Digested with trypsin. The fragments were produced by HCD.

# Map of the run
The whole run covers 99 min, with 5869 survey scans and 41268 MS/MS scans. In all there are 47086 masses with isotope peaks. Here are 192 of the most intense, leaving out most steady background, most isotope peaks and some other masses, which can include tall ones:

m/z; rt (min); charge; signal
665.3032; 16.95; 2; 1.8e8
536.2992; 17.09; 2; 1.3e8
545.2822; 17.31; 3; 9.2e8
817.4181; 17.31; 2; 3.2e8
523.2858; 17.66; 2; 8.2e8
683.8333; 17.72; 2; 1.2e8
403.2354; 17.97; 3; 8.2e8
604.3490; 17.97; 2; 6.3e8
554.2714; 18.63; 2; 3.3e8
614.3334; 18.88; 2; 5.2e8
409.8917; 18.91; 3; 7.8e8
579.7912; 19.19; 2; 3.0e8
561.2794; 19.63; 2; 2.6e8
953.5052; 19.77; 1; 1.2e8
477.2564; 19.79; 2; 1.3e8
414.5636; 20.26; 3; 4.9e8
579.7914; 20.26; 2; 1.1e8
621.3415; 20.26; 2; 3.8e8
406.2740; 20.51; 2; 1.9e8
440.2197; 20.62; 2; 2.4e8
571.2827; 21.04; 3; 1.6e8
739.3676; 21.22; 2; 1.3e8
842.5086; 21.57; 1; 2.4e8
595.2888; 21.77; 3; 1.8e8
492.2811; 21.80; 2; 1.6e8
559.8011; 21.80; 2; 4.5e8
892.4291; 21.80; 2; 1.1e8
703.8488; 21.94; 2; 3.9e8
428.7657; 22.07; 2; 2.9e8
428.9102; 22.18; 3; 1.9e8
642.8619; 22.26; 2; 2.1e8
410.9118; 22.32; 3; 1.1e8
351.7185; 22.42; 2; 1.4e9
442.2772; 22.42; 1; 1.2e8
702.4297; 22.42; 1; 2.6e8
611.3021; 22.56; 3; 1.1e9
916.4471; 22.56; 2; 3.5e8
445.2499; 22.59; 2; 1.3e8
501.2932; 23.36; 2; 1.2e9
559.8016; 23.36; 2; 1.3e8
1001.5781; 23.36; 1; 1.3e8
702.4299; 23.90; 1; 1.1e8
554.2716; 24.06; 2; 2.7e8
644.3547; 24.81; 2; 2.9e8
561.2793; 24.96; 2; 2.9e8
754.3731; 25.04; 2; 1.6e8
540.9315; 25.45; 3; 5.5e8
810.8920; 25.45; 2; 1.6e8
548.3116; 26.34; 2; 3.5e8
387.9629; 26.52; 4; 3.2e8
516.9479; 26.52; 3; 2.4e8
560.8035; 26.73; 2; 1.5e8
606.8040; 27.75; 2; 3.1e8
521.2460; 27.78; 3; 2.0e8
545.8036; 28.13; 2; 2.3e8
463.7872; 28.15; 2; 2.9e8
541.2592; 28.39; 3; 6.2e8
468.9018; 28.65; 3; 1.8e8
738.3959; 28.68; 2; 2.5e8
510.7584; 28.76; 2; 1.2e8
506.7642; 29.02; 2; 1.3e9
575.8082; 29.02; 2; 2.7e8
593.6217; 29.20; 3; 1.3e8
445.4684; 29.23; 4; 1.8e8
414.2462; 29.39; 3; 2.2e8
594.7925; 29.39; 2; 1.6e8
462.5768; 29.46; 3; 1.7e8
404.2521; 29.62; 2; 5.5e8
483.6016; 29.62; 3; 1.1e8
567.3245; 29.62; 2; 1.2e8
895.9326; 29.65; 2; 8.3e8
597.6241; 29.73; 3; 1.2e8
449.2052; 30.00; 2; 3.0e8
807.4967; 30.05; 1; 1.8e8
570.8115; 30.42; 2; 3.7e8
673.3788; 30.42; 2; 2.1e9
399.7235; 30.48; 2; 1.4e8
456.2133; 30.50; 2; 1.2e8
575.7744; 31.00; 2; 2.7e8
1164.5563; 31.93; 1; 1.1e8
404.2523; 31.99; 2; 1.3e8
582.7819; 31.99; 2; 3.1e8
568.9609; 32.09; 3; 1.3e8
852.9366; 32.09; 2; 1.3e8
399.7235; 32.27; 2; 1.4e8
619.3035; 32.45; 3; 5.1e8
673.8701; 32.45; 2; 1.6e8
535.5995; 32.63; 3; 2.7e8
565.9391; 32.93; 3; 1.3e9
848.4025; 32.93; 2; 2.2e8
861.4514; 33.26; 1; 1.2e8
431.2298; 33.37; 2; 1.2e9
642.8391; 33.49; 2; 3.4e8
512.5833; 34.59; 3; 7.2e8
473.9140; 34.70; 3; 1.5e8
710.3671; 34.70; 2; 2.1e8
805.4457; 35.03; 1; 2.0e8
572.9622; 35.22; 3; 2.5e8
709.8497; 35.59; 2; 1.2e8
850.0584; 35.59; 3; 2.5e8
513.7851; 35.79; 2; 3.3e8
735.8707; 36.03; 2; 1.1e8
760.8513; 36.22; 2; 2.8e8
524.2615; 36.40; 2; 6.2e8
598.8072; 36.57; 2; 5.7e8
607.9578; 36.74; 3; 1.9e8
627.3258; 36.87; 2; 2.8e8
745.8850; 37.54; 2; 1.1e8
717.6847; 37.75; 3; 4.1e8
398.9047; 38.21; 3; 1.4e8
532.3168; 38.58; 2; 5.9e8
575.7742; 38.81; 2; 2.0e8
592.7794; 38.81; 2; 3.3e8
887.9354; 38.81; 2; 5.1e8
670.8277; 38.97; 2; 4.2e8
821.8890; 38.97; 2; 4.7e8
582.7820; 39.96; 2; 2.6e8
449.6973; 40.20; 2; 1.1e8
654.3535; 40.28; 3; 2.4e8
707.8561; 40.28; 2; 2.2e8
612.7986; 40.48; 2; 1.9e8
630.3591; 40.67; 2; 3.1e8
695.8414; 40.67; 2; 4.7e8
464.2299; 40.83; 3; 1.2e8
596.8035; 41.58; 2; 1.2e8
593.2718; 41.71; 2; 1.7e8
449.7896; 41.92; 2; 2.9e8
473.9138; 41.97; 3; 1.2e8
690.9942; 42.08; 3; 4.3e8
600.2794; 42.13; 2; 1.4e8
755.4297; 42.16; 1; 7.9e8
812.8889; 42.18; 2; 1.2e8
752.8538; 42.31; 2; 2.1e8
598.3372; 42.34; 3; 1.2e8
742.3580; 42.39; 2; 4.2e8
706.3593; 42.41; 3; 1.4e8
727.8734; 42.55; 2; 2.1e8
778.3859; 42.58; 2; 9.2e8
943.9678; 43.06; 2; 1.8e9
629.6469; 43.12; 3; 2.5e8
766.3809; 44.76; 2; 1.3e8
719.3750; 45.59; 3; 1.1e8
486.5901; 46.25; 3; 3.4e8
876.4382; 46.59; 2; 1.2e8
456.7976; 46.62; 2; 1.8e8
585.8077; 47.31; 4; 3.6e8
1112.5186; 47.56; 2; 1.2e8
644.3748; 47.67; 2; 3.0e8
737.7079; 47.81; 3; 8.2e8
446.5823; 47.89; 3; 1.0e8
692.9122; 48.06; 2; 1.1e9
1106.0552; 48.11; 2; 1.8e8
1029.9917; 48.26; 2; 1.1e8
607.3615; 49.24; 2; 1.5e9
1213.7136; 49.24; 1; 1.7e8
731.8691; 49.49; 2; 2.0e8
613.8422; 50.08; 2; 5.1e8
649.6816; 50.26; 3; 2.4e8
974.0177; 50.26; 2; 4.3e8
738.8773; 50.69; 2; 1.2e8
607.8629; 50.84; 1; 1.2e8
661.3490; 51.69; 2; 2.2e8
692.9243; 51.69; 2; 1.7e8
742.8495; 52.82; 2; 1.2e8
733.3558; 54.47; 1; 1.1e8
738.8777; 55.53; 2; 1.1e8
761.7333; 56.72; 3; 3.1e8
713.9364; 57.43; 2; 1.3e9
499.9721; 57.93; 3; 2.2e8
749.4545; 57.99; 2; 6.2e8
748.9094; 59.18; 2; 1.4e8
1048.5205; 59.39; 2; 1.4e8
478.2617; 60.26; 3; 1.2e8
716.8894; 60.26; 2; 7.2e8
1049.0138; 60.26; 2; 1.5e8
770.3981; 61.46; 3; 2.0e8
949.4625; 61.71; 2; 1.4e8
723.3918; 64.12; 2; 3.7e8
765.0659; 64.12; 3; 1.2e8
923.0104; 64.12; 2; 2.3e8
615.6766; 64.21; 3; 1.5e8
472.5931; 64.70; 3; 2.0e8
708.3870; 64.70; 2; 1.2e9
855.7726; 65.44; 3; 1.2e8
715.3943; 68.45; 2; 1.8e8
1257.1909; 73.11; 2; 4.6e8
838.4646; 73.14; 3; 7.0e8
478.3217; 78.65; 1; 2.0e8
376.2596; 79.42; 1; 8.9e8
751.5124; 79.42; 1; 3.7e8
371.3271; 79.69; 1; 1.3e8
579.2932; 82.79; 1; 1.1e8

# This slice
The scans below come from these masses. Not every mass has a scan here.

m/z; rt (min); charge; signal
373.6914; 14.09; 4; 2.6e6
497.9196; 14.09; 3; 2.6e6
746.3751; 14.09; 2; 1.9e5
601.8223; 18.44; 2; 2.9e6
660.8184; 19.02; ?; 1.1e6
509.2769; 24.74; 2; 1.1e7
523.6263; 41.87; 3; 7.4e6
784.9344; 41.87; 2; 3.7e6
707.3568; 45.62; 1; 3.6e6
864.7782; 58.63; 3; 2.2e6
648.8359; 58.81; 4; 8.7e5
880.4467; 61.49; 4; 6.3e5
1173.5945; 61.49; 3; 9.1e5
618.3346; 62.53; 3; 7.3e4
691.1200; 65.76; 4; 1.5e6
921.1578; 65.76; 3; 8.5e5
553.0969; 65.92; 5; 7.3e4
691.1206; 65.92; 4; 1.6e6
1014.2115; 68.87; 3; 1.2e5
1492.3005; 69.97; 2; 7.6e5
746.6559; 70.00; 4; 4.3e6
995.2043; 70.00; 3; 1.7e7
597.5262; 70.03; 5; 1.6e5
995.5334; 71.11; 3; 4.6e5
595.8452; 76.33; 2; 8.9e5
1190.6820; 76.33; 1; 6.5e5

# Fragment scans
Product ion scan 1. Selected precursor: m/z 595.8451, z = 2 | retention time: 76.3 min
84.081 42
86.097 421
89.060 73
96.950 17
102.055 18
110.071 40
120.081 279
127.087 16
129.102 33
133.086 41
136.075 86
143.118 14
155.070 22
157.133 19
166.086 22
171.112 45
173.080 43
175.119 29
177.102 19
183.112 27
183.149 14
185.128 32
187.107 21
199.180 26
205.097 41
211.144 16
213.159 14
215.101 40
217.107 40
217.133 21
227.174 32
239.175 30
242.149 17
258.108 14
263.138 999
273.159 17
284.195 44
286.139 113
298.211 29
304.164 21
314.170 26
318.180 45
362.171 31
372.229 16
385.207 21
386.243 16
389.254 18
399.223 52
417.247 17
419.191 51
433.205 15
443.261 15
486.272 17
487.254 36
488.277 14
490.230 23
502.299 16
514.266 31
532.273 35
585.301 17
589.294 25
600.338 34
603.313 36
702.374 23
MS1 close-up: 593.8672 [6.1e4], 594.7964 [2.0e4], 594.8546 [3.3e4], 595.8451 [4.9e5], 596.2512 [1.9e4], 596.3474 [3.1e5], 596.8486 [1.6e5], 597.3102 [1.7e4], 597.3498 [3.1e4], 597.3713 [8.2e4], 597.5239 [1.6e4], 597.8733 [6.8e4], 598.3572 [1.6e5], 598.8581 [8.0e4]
Explained peaks: immonium L/I 86.097, immonium F 120.081, a2 143.118, internal AL-CO 157.133, y1 166.086, b2 171.112, internal GF-CO 177.102, internal IP-CO 183.149, internal AL 185.128, internal VD-CO 187.107, internal LI-CO 199.180, internal GF 205.097, internal IP 211.144, internal VD 215.101, internal LI 227.174, y2 263.138, internal VAL 284.195, internal DVA 286.139, internal ALI 298.211, internal GFV 304.164, internal VDV 314.170, b3 318.180, internal FVD 362.171, internal VDVA 385.207, a4 389.254, internal DVAL 399.223, b4 417.247, internal GFVD 419.191, b5-H2O 514.266, b5 532.273, b7 702.374
Peptide call: LGFVDVALIPF, very high

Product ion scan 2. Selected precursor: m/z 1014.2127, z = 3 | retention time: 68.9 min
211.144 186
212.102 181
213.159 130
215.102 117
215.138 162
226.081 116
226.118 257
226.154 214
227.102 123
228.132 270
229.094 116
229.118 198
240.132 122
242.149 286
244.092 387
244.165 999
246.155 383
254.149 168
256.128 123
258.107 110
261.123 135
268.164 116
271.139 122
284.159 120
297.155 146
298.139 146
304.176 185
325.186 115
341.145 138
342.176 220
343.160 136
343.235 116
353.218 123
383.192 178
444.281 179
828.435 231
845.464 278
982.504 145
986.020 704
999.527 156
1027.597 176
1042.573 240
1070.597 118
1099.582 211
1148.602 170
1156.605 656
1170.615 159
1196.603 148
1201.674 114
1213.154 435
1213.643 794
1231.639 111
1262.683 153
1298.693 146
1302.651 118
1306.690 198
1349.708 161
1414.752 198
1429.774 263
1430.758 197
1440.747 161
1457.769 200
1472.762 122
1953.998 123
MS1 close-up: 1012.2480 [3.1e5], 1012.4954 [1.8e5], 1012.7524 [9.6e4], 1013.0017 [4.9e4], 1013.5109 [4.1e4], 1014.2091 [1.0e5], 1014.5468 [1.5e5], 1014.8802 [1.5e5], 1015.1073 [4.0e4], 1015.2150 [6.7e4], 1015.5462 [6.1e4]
Explained peaks: b3 242.149, y2 246.155, b4-H2O 325.186, internal INN 342.176, internal PLD(+57.02) 383.192, y8-H2O 982.504, y17++ 986.020, y18++ 1042.573, y19++ 1099.582, y20++ 1156.605, y21++ 1213.154, y22++ 1262.683, y11-NH3 1302.651, y24++ 1349.708, y13-NH3 1472.762, y17-NH3 1953.998
Peptide call: LAGTSSVINNLPLD(+57.02)VVAATFNLQRNEAR, very low

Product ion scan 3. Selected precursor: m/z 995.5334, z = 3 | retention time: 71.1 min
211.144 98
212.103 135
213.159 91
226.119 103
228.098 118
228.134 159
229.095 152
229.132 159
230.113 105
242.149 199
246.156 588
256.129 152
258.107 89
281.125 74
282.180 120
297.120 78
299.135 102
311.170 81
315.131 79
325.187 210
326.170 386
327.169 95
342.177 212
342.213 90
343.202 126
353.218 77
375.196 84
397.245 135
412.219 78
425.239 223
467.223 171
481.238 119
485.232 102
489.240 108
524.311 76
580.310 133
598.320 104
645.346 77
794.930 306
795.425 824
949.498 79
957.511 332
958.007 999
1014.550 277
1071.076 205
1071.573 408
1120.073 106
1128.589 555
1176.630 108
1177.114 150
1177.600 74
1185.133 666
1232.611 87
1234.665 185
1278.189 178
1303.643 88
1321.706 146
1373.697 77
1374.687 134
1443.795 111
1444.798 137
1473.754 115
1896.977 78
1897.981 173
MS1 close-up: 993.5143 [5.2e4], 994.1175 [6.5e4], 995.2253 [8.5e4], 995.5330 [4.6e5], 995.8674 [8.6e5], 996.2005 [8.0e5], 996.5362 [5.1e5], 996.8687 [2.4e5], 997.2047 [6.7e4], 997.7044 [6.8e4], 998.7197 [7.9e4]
Explained peaks: internal LP 211.144, internal AGT-H2O 212.103, internal VI 213.159, internal IN 228.134, internal NN 229.095, y2-NH3 229.132, internal AGT 230.113, b3 242.149, y2 246.156, internal NEA-H2O 297.120, internal NEA 315.131, b4-H2O 325.187, internal PLD 326.170, internal INN 342.177, b4 343.202, y3 375.196, b5-H2O 412.219, internal PLDV 425.239, y4 489.240, internal PLDVV 524.311, b7-H2O 598.320, y5 645.346, y14++ 795.425, y17-NH3++ 949.498, b10 957.511, y17++ 958.007, y18++ 1014.550, y19++ 1071.573, y20-NH3++ 1120.073, y20++ 1128.589, y21-NH3++ 1176.630, y21++ 1185.133, y10-NH3 1232.611, y22++ 1234.665, y23++ 1278.189, y11-NH3 1303.643, y24++ 1321.706, y12-H2O 1373.697, y12-NH3 1374.687, y13-NH3 1473.754, y17-H2O 1896.977, y17-NH3 1897.981
Peptide call: LAGTSSVINNLPLDVVAATFN(+0.98)LQRNEAR, low or LAGTSSVINNLPLDVVAATFNLQ(+0.98)RNEAR, low

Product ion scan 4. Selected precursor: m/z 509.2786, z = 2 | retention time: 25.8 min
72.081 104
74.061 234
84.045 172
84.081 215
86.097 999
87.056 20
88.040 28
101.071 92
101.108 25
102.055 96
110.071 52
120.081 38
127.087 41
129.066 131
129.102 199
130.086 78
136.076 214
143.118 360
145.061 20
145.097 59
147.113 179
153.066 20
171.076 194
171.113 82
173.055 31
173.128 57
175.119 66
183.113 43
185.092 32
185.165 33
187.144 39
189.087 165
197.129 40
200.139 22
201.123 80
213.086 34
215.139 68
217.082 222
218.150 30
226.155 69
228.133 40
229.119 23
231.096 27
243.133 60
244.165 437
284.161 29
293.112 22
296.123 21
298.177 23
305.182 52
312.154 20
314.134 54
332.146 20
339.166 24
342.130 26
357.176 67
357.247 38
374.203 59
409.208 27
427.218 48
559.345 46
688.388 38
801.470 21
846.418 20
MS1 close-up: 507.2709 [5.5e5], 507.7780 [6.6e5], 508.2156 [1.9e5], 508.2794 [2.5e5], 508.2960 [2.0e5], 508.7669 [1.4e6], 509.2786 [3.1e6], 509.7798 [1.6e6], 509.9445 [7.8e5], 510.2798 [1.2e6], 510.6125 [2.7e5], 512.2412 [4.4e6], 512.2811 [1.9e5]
Explained peaks: a1 74.061, immonium E-H2O 84.045, immonium K-NH3 84.081, immonium L/I 86.097, immonium D 88.040, immonium K 101.108, immonium E 102.055, y1-H2O 129.102, y1-NH3 130.086, y1 147.113, internal TL-CO 187.144, a2 189.087, internal TL-H2O 197.129, internal DL-CO 201.123, internal ET-H2O 213.086, internal TL 215.139, b2 217.082, y2-H2O 226.155, internal DL 229.119, internal ET 231.096, internal LE 243.133, y2 244.165, b3-H2O 312.154, internal ETT-H2O 314.134, internal ETT 332.146, y3 357.247, y5 559.345, y6 688.388, y7 801.470
Peptide call: TDLETTLPK, very high

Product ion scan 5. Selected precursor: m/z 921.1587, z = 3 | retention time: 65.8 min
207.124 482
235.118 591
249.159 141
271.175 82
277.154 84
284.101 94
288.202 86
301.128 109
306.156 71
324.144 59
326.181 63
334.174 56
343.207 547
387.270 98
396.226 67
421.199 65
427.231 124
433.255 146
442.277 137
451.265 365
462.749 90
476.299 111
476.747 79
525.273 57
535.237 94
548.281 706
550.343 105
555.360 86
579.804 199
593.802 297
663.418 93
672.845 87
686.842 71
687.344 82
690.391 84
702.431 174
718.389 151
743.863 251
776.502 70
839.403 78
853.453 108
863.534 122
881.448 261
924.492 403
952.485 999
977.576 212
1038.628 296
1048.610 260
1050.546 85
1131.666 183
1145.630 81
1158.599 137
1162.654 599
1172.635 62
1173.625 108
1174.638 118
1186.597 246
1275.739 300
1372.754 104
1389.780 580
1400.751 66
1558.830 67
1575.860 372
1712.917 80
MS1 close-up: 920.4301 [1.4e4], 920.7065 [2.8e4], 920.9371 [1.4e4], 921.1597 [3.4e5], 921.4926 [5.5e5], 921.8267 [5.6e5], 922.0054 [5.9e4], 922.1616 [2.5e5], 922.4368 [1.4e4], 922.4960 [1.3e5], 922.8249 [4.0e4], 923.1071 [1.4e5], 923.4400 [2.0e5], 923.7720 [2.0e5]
Explained peaks: internal PH-CO 207.124, internal PH 235.118, a2 249.159, y2-NH3 271.175, b2 277.154, y2 288.202, internal WN 301.128, internal APH 306.156, internal HW 324.144, internal GIY 334.174, y3 387.270, internal PHW 421.199, b3 433.255, b8++ 476.747, b9++ 525.273, internal PHWN 535.237, b4 548.281, b10++ 593.802, y5 663.418, b11++ 686.842, b11++ iso1 687.344, a6 690.391, b6 718.389, b12++ 743.863, y6 776.502, a7 853.453, y7 863.534, b7 881.448, a8 924.492, b8 952.485, y8 977.576, y9 1048.610, y10-NH3 1145.630, a10 1158.599, y10 1162.654, b10 1186.597, y11 1275.739, y12-NH3 1372.754, y12 1389.780, y13-NH3 1558.830, y13 1575.860, y14 1712.917
Peptide call: LYRN(+0.98)GIYAPHWNINANSLLYVIR, very high

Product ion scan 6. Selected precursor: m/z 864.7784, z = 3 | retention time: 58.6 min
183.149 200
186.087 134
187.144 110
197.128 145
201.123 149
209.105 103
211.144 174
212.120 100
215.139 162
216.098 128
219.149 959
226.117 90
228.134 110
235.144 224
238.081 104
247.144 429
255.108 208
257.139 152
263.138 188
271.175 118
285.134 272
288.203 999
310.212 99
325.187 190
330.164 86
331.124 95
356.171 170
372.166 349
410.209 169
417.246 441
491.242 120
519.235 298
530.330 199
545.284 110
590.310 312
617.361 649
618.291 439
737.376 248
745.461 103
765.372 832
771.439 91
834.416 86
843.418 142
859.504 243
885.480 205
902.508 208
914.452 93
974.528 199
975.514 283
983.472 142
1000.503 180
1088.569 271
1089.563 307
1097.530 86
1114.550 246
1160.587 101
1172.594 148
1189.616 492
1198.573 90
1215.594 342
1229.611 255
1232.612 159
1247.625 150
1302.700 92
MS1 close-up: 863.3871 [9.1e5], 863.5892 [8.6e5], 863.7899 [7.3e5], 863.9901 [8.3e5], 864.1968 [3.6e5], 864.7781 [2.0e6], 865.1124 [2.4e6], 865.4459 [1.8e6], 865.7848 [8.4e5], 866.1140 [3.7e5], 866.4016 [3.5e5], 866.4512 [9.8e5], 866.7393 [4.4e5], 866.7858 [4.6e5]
Explained peaks: no assignments
Peptide call: no confident match

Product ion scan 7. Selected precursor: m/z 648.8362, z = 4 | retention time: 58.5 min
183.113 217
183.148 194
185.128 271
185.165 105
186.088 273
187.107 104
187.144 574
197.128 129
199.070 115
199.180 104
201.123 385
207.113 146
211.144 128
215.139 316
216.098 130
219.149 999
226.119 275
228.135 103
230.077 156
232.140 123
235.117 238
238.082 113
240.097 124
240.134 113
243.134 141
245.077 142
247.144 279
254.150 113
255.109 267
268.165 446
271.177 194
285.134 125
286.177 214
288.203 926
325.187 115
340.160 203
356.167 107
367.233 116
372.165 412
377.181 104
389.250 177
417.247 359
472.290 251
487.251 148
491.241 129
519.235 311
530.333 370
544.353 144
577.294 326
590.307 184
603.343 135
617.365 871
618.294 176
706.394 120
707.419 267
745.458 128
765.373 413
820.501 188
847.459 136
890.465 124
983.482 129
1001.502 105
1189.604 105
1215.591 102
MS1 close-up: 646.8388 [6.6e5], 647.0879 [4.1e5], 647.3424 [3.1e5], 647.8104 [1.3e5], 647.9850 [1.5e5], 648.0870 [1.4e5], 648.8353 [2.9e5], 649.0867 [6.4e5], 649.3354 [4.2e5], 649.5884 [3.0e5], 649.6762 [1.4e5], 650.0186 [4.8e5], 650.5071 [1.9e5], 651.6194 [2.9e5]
Explained peaks: no assignments
Peptide call: no reliable match

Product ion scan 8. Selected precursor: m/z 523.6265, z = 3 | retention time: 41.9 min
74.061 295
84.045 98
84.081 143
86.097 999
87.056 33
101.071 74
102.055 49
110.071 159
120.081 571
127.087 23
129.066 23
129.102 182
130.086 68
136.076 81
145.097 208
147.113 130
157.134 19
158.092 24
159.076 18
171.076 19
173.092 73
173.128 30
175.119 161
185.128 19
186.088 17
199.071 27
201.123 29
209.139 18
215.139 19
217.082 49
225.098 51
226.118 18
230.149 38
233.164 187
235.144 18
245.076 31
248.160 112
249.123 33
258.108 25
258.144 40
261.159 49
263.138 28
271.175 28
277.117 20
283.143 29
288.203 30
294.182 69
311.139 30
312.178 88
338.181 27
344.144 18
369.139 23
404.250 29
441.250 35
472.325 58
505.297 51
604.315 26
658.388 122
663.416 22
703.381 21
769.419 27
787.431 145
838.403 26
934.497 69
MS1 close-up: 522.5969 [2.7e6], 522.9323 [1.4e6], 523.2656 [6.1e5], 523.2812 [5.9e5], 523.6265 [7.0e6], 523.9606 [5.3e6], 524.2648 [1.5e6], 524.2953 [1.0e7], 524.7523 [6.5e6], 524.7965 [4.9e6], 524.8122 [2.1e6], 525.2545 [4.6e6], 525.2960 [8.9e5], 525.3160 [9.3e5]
Explained peaks: y1++ 74.061, immonium K-NH3 84.081, immonium L/I 86.097, immonium N 87.056, immonium H 110.071, y1-H2O 129.102, y1-NH3 130.086, a2 145.097, y1 147.113, internal AL-CO 157.134, internal TG 159.076, b2 173.092, internal LS-CO 173.128, internal AL 185.128, internal LS 201.123, internal IT 215.139, internal SH 225.098, y2-H2O 230.149, y2 248.160, internal TGV 258.144, internal LSH 338.181, y4 404.250, y5 505.297, b8 838.403
Peptide call: TALSHVDNLITGVTK, high
Apparently also in the isolation window: IFEGEALLR/2 at m/z 524.30, with y1 175.119, b2 261.159, y2 288.203, y4 472.325, y6 658.388, y7 787.431, y8 934.497

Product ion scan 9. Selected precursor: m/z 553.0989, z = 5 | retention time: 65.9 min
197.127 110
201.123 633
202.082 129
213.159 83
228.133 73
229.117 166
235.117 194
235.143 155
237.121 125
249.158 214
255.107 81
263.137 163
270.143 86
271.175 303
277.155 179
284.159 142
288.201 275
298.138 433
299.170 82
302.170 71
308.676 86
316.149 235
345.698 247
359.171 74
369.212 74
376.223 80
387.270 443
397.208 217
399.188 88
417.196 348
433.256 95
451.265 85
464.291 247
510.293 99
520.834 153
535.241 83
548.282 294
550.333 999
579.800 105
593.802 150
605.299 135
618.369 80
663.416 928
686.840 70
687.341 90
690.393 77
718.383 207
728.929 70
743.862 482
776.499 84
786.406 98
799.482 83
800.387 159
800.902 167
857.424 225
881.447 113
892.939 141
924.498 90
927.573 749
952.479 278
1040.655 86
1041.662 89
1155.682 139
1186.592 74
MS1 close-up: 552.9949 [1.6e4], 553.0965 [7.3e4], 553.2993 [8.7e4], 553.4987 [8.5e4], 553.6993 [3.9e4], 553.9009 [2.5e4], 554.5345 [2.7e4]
The same neutral mass as scan 5, at another charge and at about the same time. Shared peaks include that scan's b10, b10++, b11++, b12++, y2, y3, y5 and y6.
Explained peaks: internal SL 201.123, internal NS 202.082, internal VI 213.159, internal NI 228.133, internal PH 235.117, internal YV-CO 235.143, a2 249.158, internal YV 263.137, y2-NH3 271.175, b2 277.155, y2 288.201, internal INA 299.170, internal LYV 376.223, y3 387.270, b3 433.256, internal PHWN 535.241, b4 548.282, y4 550.333, b10++ 593.802, b5 605.299, y5 663.416, b11++ 686.840, b11++ iso1 687.341, a6 690.393, b6 718.383, b12++ 743.862, y6 776.499, b14++ 857.424, b7 881.447, b15++ 892.939, b8 952.479, b10 1186.592
Peptide call: LYRN(+0.98)GIYAPHWNINANSLLYVIR, very high

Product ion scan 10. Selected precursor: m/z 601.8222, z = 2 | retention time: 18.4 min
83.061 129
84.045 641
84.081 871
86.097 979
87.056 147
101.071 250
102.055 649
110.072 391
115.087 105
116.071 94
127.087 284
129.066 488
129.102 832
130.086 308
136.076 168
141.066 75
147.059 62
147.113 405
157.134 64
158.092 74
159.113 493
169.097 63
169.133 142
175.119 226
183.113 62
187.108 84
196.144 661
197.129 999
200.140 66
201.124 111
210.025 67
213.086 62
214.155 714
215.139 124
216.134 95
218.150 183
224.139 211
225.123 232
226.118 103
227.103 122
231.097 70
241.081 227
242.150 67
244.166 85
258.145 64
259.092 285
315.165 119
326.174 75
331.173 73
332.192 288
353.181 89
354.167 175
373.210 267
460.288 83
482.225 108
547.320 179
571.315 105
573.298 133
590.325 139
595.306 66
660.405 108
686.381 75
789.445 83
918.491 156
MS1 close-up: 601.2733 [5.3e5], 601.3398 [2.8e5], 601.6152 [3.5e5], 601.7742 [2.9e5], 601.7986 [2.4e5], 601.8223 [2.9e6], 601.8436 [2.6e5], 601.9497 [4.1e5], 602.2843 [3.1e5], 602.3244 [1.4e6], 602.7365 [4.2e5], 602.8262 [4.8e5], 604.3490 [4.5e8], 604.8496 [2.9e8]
Explained peaks: no assignments
Peptide call: unassigned

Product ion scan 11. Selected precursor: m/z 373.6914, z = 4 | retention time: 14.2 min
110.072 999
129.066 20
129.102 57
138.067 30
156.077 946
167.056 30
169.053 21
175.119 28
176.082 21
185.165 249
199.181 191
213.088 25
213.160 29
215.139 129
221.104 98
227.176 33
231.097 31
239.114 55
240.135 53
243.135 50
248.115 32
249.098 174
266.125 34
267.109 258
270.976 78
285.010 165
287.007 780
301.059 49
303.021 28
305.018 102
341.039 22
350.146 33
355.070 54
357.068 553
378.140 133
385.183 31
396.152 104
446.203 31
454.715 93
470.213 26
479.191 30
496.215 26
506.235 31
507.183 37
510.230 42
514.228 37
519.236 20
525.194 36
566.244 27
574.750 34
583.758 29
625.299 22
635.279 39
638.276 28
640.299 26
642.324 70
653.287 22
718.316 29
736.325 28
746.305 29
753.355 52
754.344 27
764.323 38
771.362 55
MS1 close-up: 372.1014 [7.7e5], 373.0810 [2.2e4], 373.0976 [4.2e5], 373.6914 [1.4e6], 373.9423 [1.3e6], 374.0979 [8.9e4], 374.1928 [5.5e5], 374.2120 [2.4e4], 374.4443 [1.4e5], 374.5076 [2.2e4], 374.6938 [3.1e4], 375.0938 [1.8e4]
Explained peaks: immonium H 110.072, y1-H2O 138.067, y1 156.077, a2 185.165, internal LL-CO 199.181, internal ET-H2O 213.088, b2 213.160, internal LE-CO 215.139, internal LL 227.176, internal ET 231.097, internal LE 243.135, y2-H2O 266.125, y2-NH3 267.109, internal EEH-H2O 378.140, y3 385.183, internal EEH 396.152, y7-NH3++ 446.203, y7++ 454.715, y4-H2O 496.215, y8-H2O++ 510.230, y4 514.228, y8++ 519.236, internal EEHE 525.194, y9-H2O++ 574.750, y9++ 583.758, y5-NH3 625.299, y10++ 640.299, y5 642.324, y6-H2O 753.355, y6-NH3 754.344, y6 771.362
Peptide call: VLLEEHEKETQH, very high

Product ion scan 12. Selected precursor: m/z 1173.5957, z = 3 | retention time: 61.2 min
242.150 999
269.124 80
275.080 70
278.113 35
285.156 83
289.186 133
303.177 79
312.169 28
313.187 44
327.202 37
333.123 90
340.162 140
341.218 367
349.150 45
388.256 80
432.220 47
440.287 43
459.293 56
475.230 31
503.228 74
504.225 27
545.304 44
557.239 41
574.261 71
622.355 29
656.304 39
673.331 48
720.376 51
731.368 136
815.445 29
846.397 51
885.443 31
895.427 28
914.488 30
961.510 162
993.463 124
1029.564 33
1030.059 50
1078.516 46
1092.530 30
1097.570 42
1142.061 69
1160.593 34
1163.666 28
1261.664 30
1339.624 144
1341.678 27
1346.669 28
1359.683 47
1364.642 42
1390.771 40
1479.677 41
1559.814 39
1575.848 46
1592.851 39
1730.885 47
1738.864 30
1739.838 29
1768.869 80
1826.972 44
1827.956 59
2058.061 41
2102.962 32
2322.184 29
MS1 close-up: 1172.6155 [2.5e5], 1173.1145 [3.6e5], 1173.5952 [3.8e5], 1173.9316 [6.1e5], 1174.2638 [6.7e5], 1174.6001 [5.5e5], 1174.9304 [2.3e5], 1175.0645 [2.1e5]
Explained peaks: b2 242.150, internal NC(+57.02) 275.080, internal NY 278.113, y3 289.186, internal VVN 313.187, internal QVV 327.202, internal PQN 340.162, b3 341.218, internal NYA 349.150, y4 388.256, b4 440.287, y5 459.293, internal PQNY 503.228, internal PQNYA 574.261, y6 622.355, internal PQNYAV 673.331, y9 961.510, y20++ 1029.564, y20++ iso1 1030.059, b20-H2O++ 1078.516, y22++ 1160.593
Peptide call: LQVVNC(+57.02)NGNTVFDGELEAGRALTVPQNYAVAAK, high

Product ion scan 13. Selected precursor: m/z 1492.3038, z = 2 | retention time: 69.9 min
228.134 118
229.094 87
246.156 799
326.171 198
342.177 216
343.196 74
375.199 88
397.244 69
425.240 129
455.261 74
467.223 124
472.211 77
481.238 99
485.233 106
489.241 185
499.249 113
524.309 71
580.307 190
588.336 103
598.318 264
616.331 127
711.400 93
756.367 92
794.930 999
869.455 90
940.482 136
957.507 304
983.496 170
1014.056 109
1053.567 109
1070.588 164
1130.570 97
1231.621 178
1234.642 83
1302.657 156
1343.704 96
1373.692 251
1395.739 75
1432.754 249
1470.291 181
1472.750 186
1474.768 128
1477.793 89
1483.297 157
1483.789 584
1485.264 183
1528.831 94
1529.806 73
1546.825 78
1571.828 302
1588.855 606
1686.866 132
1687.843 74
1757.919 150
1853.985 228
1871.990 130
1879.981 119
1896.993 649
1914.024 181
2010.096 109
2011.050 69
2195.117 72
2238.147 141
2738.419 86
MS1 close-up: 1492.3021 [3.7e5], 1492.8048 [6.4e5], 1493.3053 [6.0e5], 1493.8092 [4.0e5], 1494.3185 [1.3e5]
Explained peaks: internal IN 228.134, internal NN 229.094, y2 246.156, internal PLD 326.171, internal INN 342.177, b4 343.196, y3 375.199, internal PLDV 425.240, internal INNL 455.261, y4-NH3 472.211, y4 489.241, b6-H2O 499.249, internal PLDVV 524.309, a7 588.336, b7-H2O 598.318, b7 616.331, b8-H2O 711.400, y6-NH3 756.367, y14++ 794.930, y7-NH3 869.455, b10-NH3 940.482, b10 957.507, y8-NH3 983.496, y18++ 1014.056, b11-NH3 1053.567, b11 1070.588, y9-NH3 1130.570, y10-NH3 1231.621, y11-NH3 1302.657, y12-NH3 1373.692, b14 1395.739, y13-NH3 1472.750, b15-NH3 1477.793, precursor-H2O++ 1483.297, precursor-NH3++ 1483.789, y14-NH3 1571.828, y14 1588.855, y15-NH3 1686.866, y17-NH3 1896.993, y17 1914.024, y18-NH3 2010.096, y20-NH3 2238.147, b26 2738.419
Peptide call: LAGTSSVINNLPLDVVAATFNLQRNEAR, high

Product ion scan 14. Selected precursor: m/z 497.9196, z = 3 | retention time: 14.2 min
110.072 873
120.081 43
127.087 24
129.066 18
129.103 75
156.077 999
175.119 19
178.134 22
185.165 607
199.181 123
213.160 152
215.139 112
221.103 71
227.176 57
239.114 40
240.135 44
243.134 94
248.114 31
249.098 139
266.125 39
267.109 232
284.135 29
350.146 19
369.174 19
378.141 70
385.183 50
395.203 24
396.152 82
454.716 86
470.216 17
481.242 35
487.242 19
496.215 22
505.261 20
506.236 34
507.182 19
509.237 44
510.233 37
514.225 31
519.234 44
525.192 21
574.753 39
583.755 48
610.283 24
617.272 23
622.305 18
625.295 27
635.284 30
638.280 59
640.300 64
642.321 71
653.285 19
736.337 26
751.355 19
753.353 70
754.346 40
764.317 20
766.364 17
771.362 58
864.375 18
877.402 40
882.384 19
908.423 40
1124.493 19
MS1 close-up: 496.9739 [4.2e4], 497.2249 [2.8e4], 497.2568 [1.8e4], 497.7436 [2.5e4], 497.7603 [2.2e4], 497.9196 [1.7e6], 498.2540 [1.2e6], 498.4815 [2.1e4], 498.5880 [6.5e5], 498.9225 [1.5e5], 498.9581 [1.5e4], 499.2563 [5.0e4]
The same neutral mass as scan 11, in a different charge state and at about the same time. Recurring here: that scan's y3, y4, y5, y6, y7++, y8++, y9++ and y10++.
Explained peaks: immonium H 110.072, y1 156.077, a2 185.165, internal LL-CO 199.181, b2 213.160, internal LE-CO 215.139, internal LL 227.176, internal LE 243.134, y2-H2O 266.125, y2-NH3 267.109, y2 284.135, internal EEH-H2O 378.141, y3 385.183, internal HEK 395.203, internal EEH 396.152, y7++ 454.716, y4-H2O 496.215, internal LEEH 509.237, y8-H2O++ 510.233, y4 514.225, y8++ 519.234, internal EEHE 525.192, y9-H2O++ 574.753, y9++ 583.755, y5-NH3 625.295, y10++ 640.300, y5 642.321, y6-H2O 753.353, y6 771.362, y7 908.423
Peptide call: VLLEEHEKETQH, very high

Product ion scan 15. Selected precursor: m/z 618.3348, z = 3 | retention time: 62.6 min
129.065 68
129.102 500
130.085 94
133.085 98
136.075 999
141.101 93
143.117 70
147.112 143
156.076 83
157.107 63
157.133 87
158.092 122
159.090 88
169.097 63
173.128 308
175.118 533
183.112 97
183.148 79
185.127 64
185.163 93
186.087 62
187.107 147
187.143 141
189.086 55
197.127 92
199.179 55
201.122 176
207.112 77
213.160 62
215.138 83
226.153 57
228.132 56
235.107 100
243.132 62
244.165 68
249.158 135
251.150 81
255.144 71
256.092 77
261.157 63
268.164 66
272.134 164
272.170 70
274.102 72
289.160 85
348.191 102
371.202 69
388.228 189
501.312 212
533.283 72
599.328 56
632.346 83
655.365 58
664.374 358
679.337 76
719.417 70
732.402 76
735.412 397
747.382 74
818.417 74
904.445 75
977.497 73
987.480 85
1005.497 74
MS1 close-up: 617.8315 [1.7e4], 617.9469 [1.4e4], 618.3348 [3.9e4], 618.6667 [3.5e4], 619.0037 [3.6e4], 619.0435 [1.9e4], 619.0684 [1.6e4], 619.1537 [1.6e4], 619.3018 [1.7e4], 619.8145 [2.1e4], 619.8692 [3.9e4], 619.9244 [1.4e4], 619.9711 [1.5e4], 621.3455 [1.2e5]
Explained peaks: no assignments
Peptide call: unassigned

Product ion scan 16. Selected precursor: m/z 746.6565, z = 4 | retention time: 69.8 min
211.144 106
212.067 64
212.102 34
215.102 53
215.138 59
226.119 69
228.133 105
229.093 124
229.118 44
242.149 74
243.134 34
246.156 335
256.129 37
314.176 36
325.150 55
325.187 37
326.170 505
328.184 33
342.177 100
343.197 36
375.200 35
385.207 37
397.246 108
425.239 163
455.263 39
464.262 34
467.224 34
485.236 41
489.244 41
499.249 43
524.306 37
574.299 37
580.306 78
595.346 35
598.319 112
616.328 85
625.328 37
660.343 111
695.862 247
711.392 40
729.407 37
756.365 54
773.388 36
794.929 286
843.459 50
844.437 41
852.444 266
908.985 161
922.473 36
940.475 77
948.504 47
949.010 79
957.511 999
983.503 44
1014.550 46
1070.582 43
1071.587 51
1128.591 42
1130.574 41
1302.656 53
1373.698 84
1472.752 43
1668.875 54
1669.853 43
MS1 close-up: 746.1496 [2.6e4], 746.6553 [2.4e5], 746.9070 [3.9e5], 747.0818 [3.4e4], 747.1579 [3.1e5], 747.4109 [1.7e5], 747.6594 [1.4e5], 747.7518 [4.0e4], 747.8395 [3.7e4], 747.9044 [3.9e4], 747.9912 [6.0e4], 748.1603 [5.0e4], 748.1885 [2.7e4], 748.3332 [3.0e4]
The same neutral mass as scan 13, at another charge and at about the same time. Shared peaks include scan 13's b4, b7, b11, y2, y3, y4 and y14++.
Explained peaks: internal LP 211.144, internal DV 215.102, internal IN 228.133, internal NN 229.093, internal LD 229.118, b3 242.149, y2 246.156, b4-H2O 325.187, internal PLD 326.170, internal LDV 328.184, internal INN 342.177, b4 343.197, y3 375.200, internal DVVA 385.207, internal PLDV 425.239, internal INNL 455.263, y4 489.244, b6-H2O 499.249, internal PLDVV 524.306, y9++ 574.299, internal PLDVVA 595.346, b7-H2O 598.319, b7 616.328, y11++ 660.343, y12++ 695.862, b8 729.407, y14++ 794.929, b9 843.459, y15++ 852.444, y16++ 908.985, b10-NH3 940.475, y17-H2O++ 948.504, y17-H2O++ iso1 949.010, y8-NH3 983.503, b11 1070.582, b11 iso1 1071.587, y9-NH3 1130.574, y11-NH3 1302.656, y12-NH3 1373.698, y13-NH3 1472.752
Peptide call: LAGTSSVINNLPLDVVAATFNLQRNEAR, high

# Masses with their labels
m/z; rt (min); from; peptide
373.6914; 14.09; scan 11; VLLEEHEKETQH
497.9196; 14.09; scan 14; VLLEEHEKETQH
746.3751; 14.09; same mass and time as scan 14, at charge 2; VLLEEHEKETQH
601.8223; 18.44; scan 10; unknown
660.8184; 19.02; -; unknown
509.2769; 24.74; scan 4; TDLETTLPK
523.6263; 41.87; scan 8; TALSHVDNLITGVTK
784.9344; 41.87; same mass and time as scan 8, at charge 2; TALSHVDNLITGVTK
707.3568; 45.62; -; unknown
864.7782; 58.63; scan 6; unknown
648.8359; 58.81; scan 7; unknown
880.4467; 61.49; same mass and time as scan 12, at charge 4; LQVVNC(+57.02)NGNTVFDGELEAGRALTVPQNYAVAAK
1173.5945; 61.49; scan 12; LQVVNC(+57.02)NGNTVFDGELEAGRALTVPQNYAVAAK
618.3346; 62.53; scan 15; unknown
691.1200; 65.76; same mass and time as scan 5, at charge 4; LYRN(+0.98)GIYAPHWNINANSLLYVIR
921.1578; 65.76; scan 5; LYRN(+0.98)GIYAPHWNINANSLLYVIR
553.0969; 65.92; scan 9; LYRN(+0.98)GIYAPHWNINANSLLYVIR
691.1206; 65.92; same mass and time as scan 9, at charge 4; LYRN(+0.98)GIYAPHWNINANSLLYVIR
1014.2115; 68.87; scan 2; LAGTSSVINNLPLD(+57.02)VVAATFNLQRNEAR (only a guess)
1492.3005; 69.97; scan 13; LAGTSSVINNLPLDVVAATFNLQRNEAR
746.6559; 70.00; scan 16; LAGTSSVINNLPLDVVAATFNLQRNEAR
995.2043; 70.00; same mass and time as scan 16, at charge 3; LAGTSSVINNLPLDVVAATFNLQRNEAR
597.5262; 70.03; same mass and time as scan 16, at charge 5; LAGTSSVINNLPLDVVAATFNLQRNEAR
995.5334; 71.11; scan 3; LAGTSSVINNLPLDVVAATFN(+0.98)LQRNEAR (site uncertain)
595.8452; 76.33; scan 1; LGFVDVALIPF
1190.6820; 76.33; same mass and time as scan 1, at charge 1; LGFVDVALIPF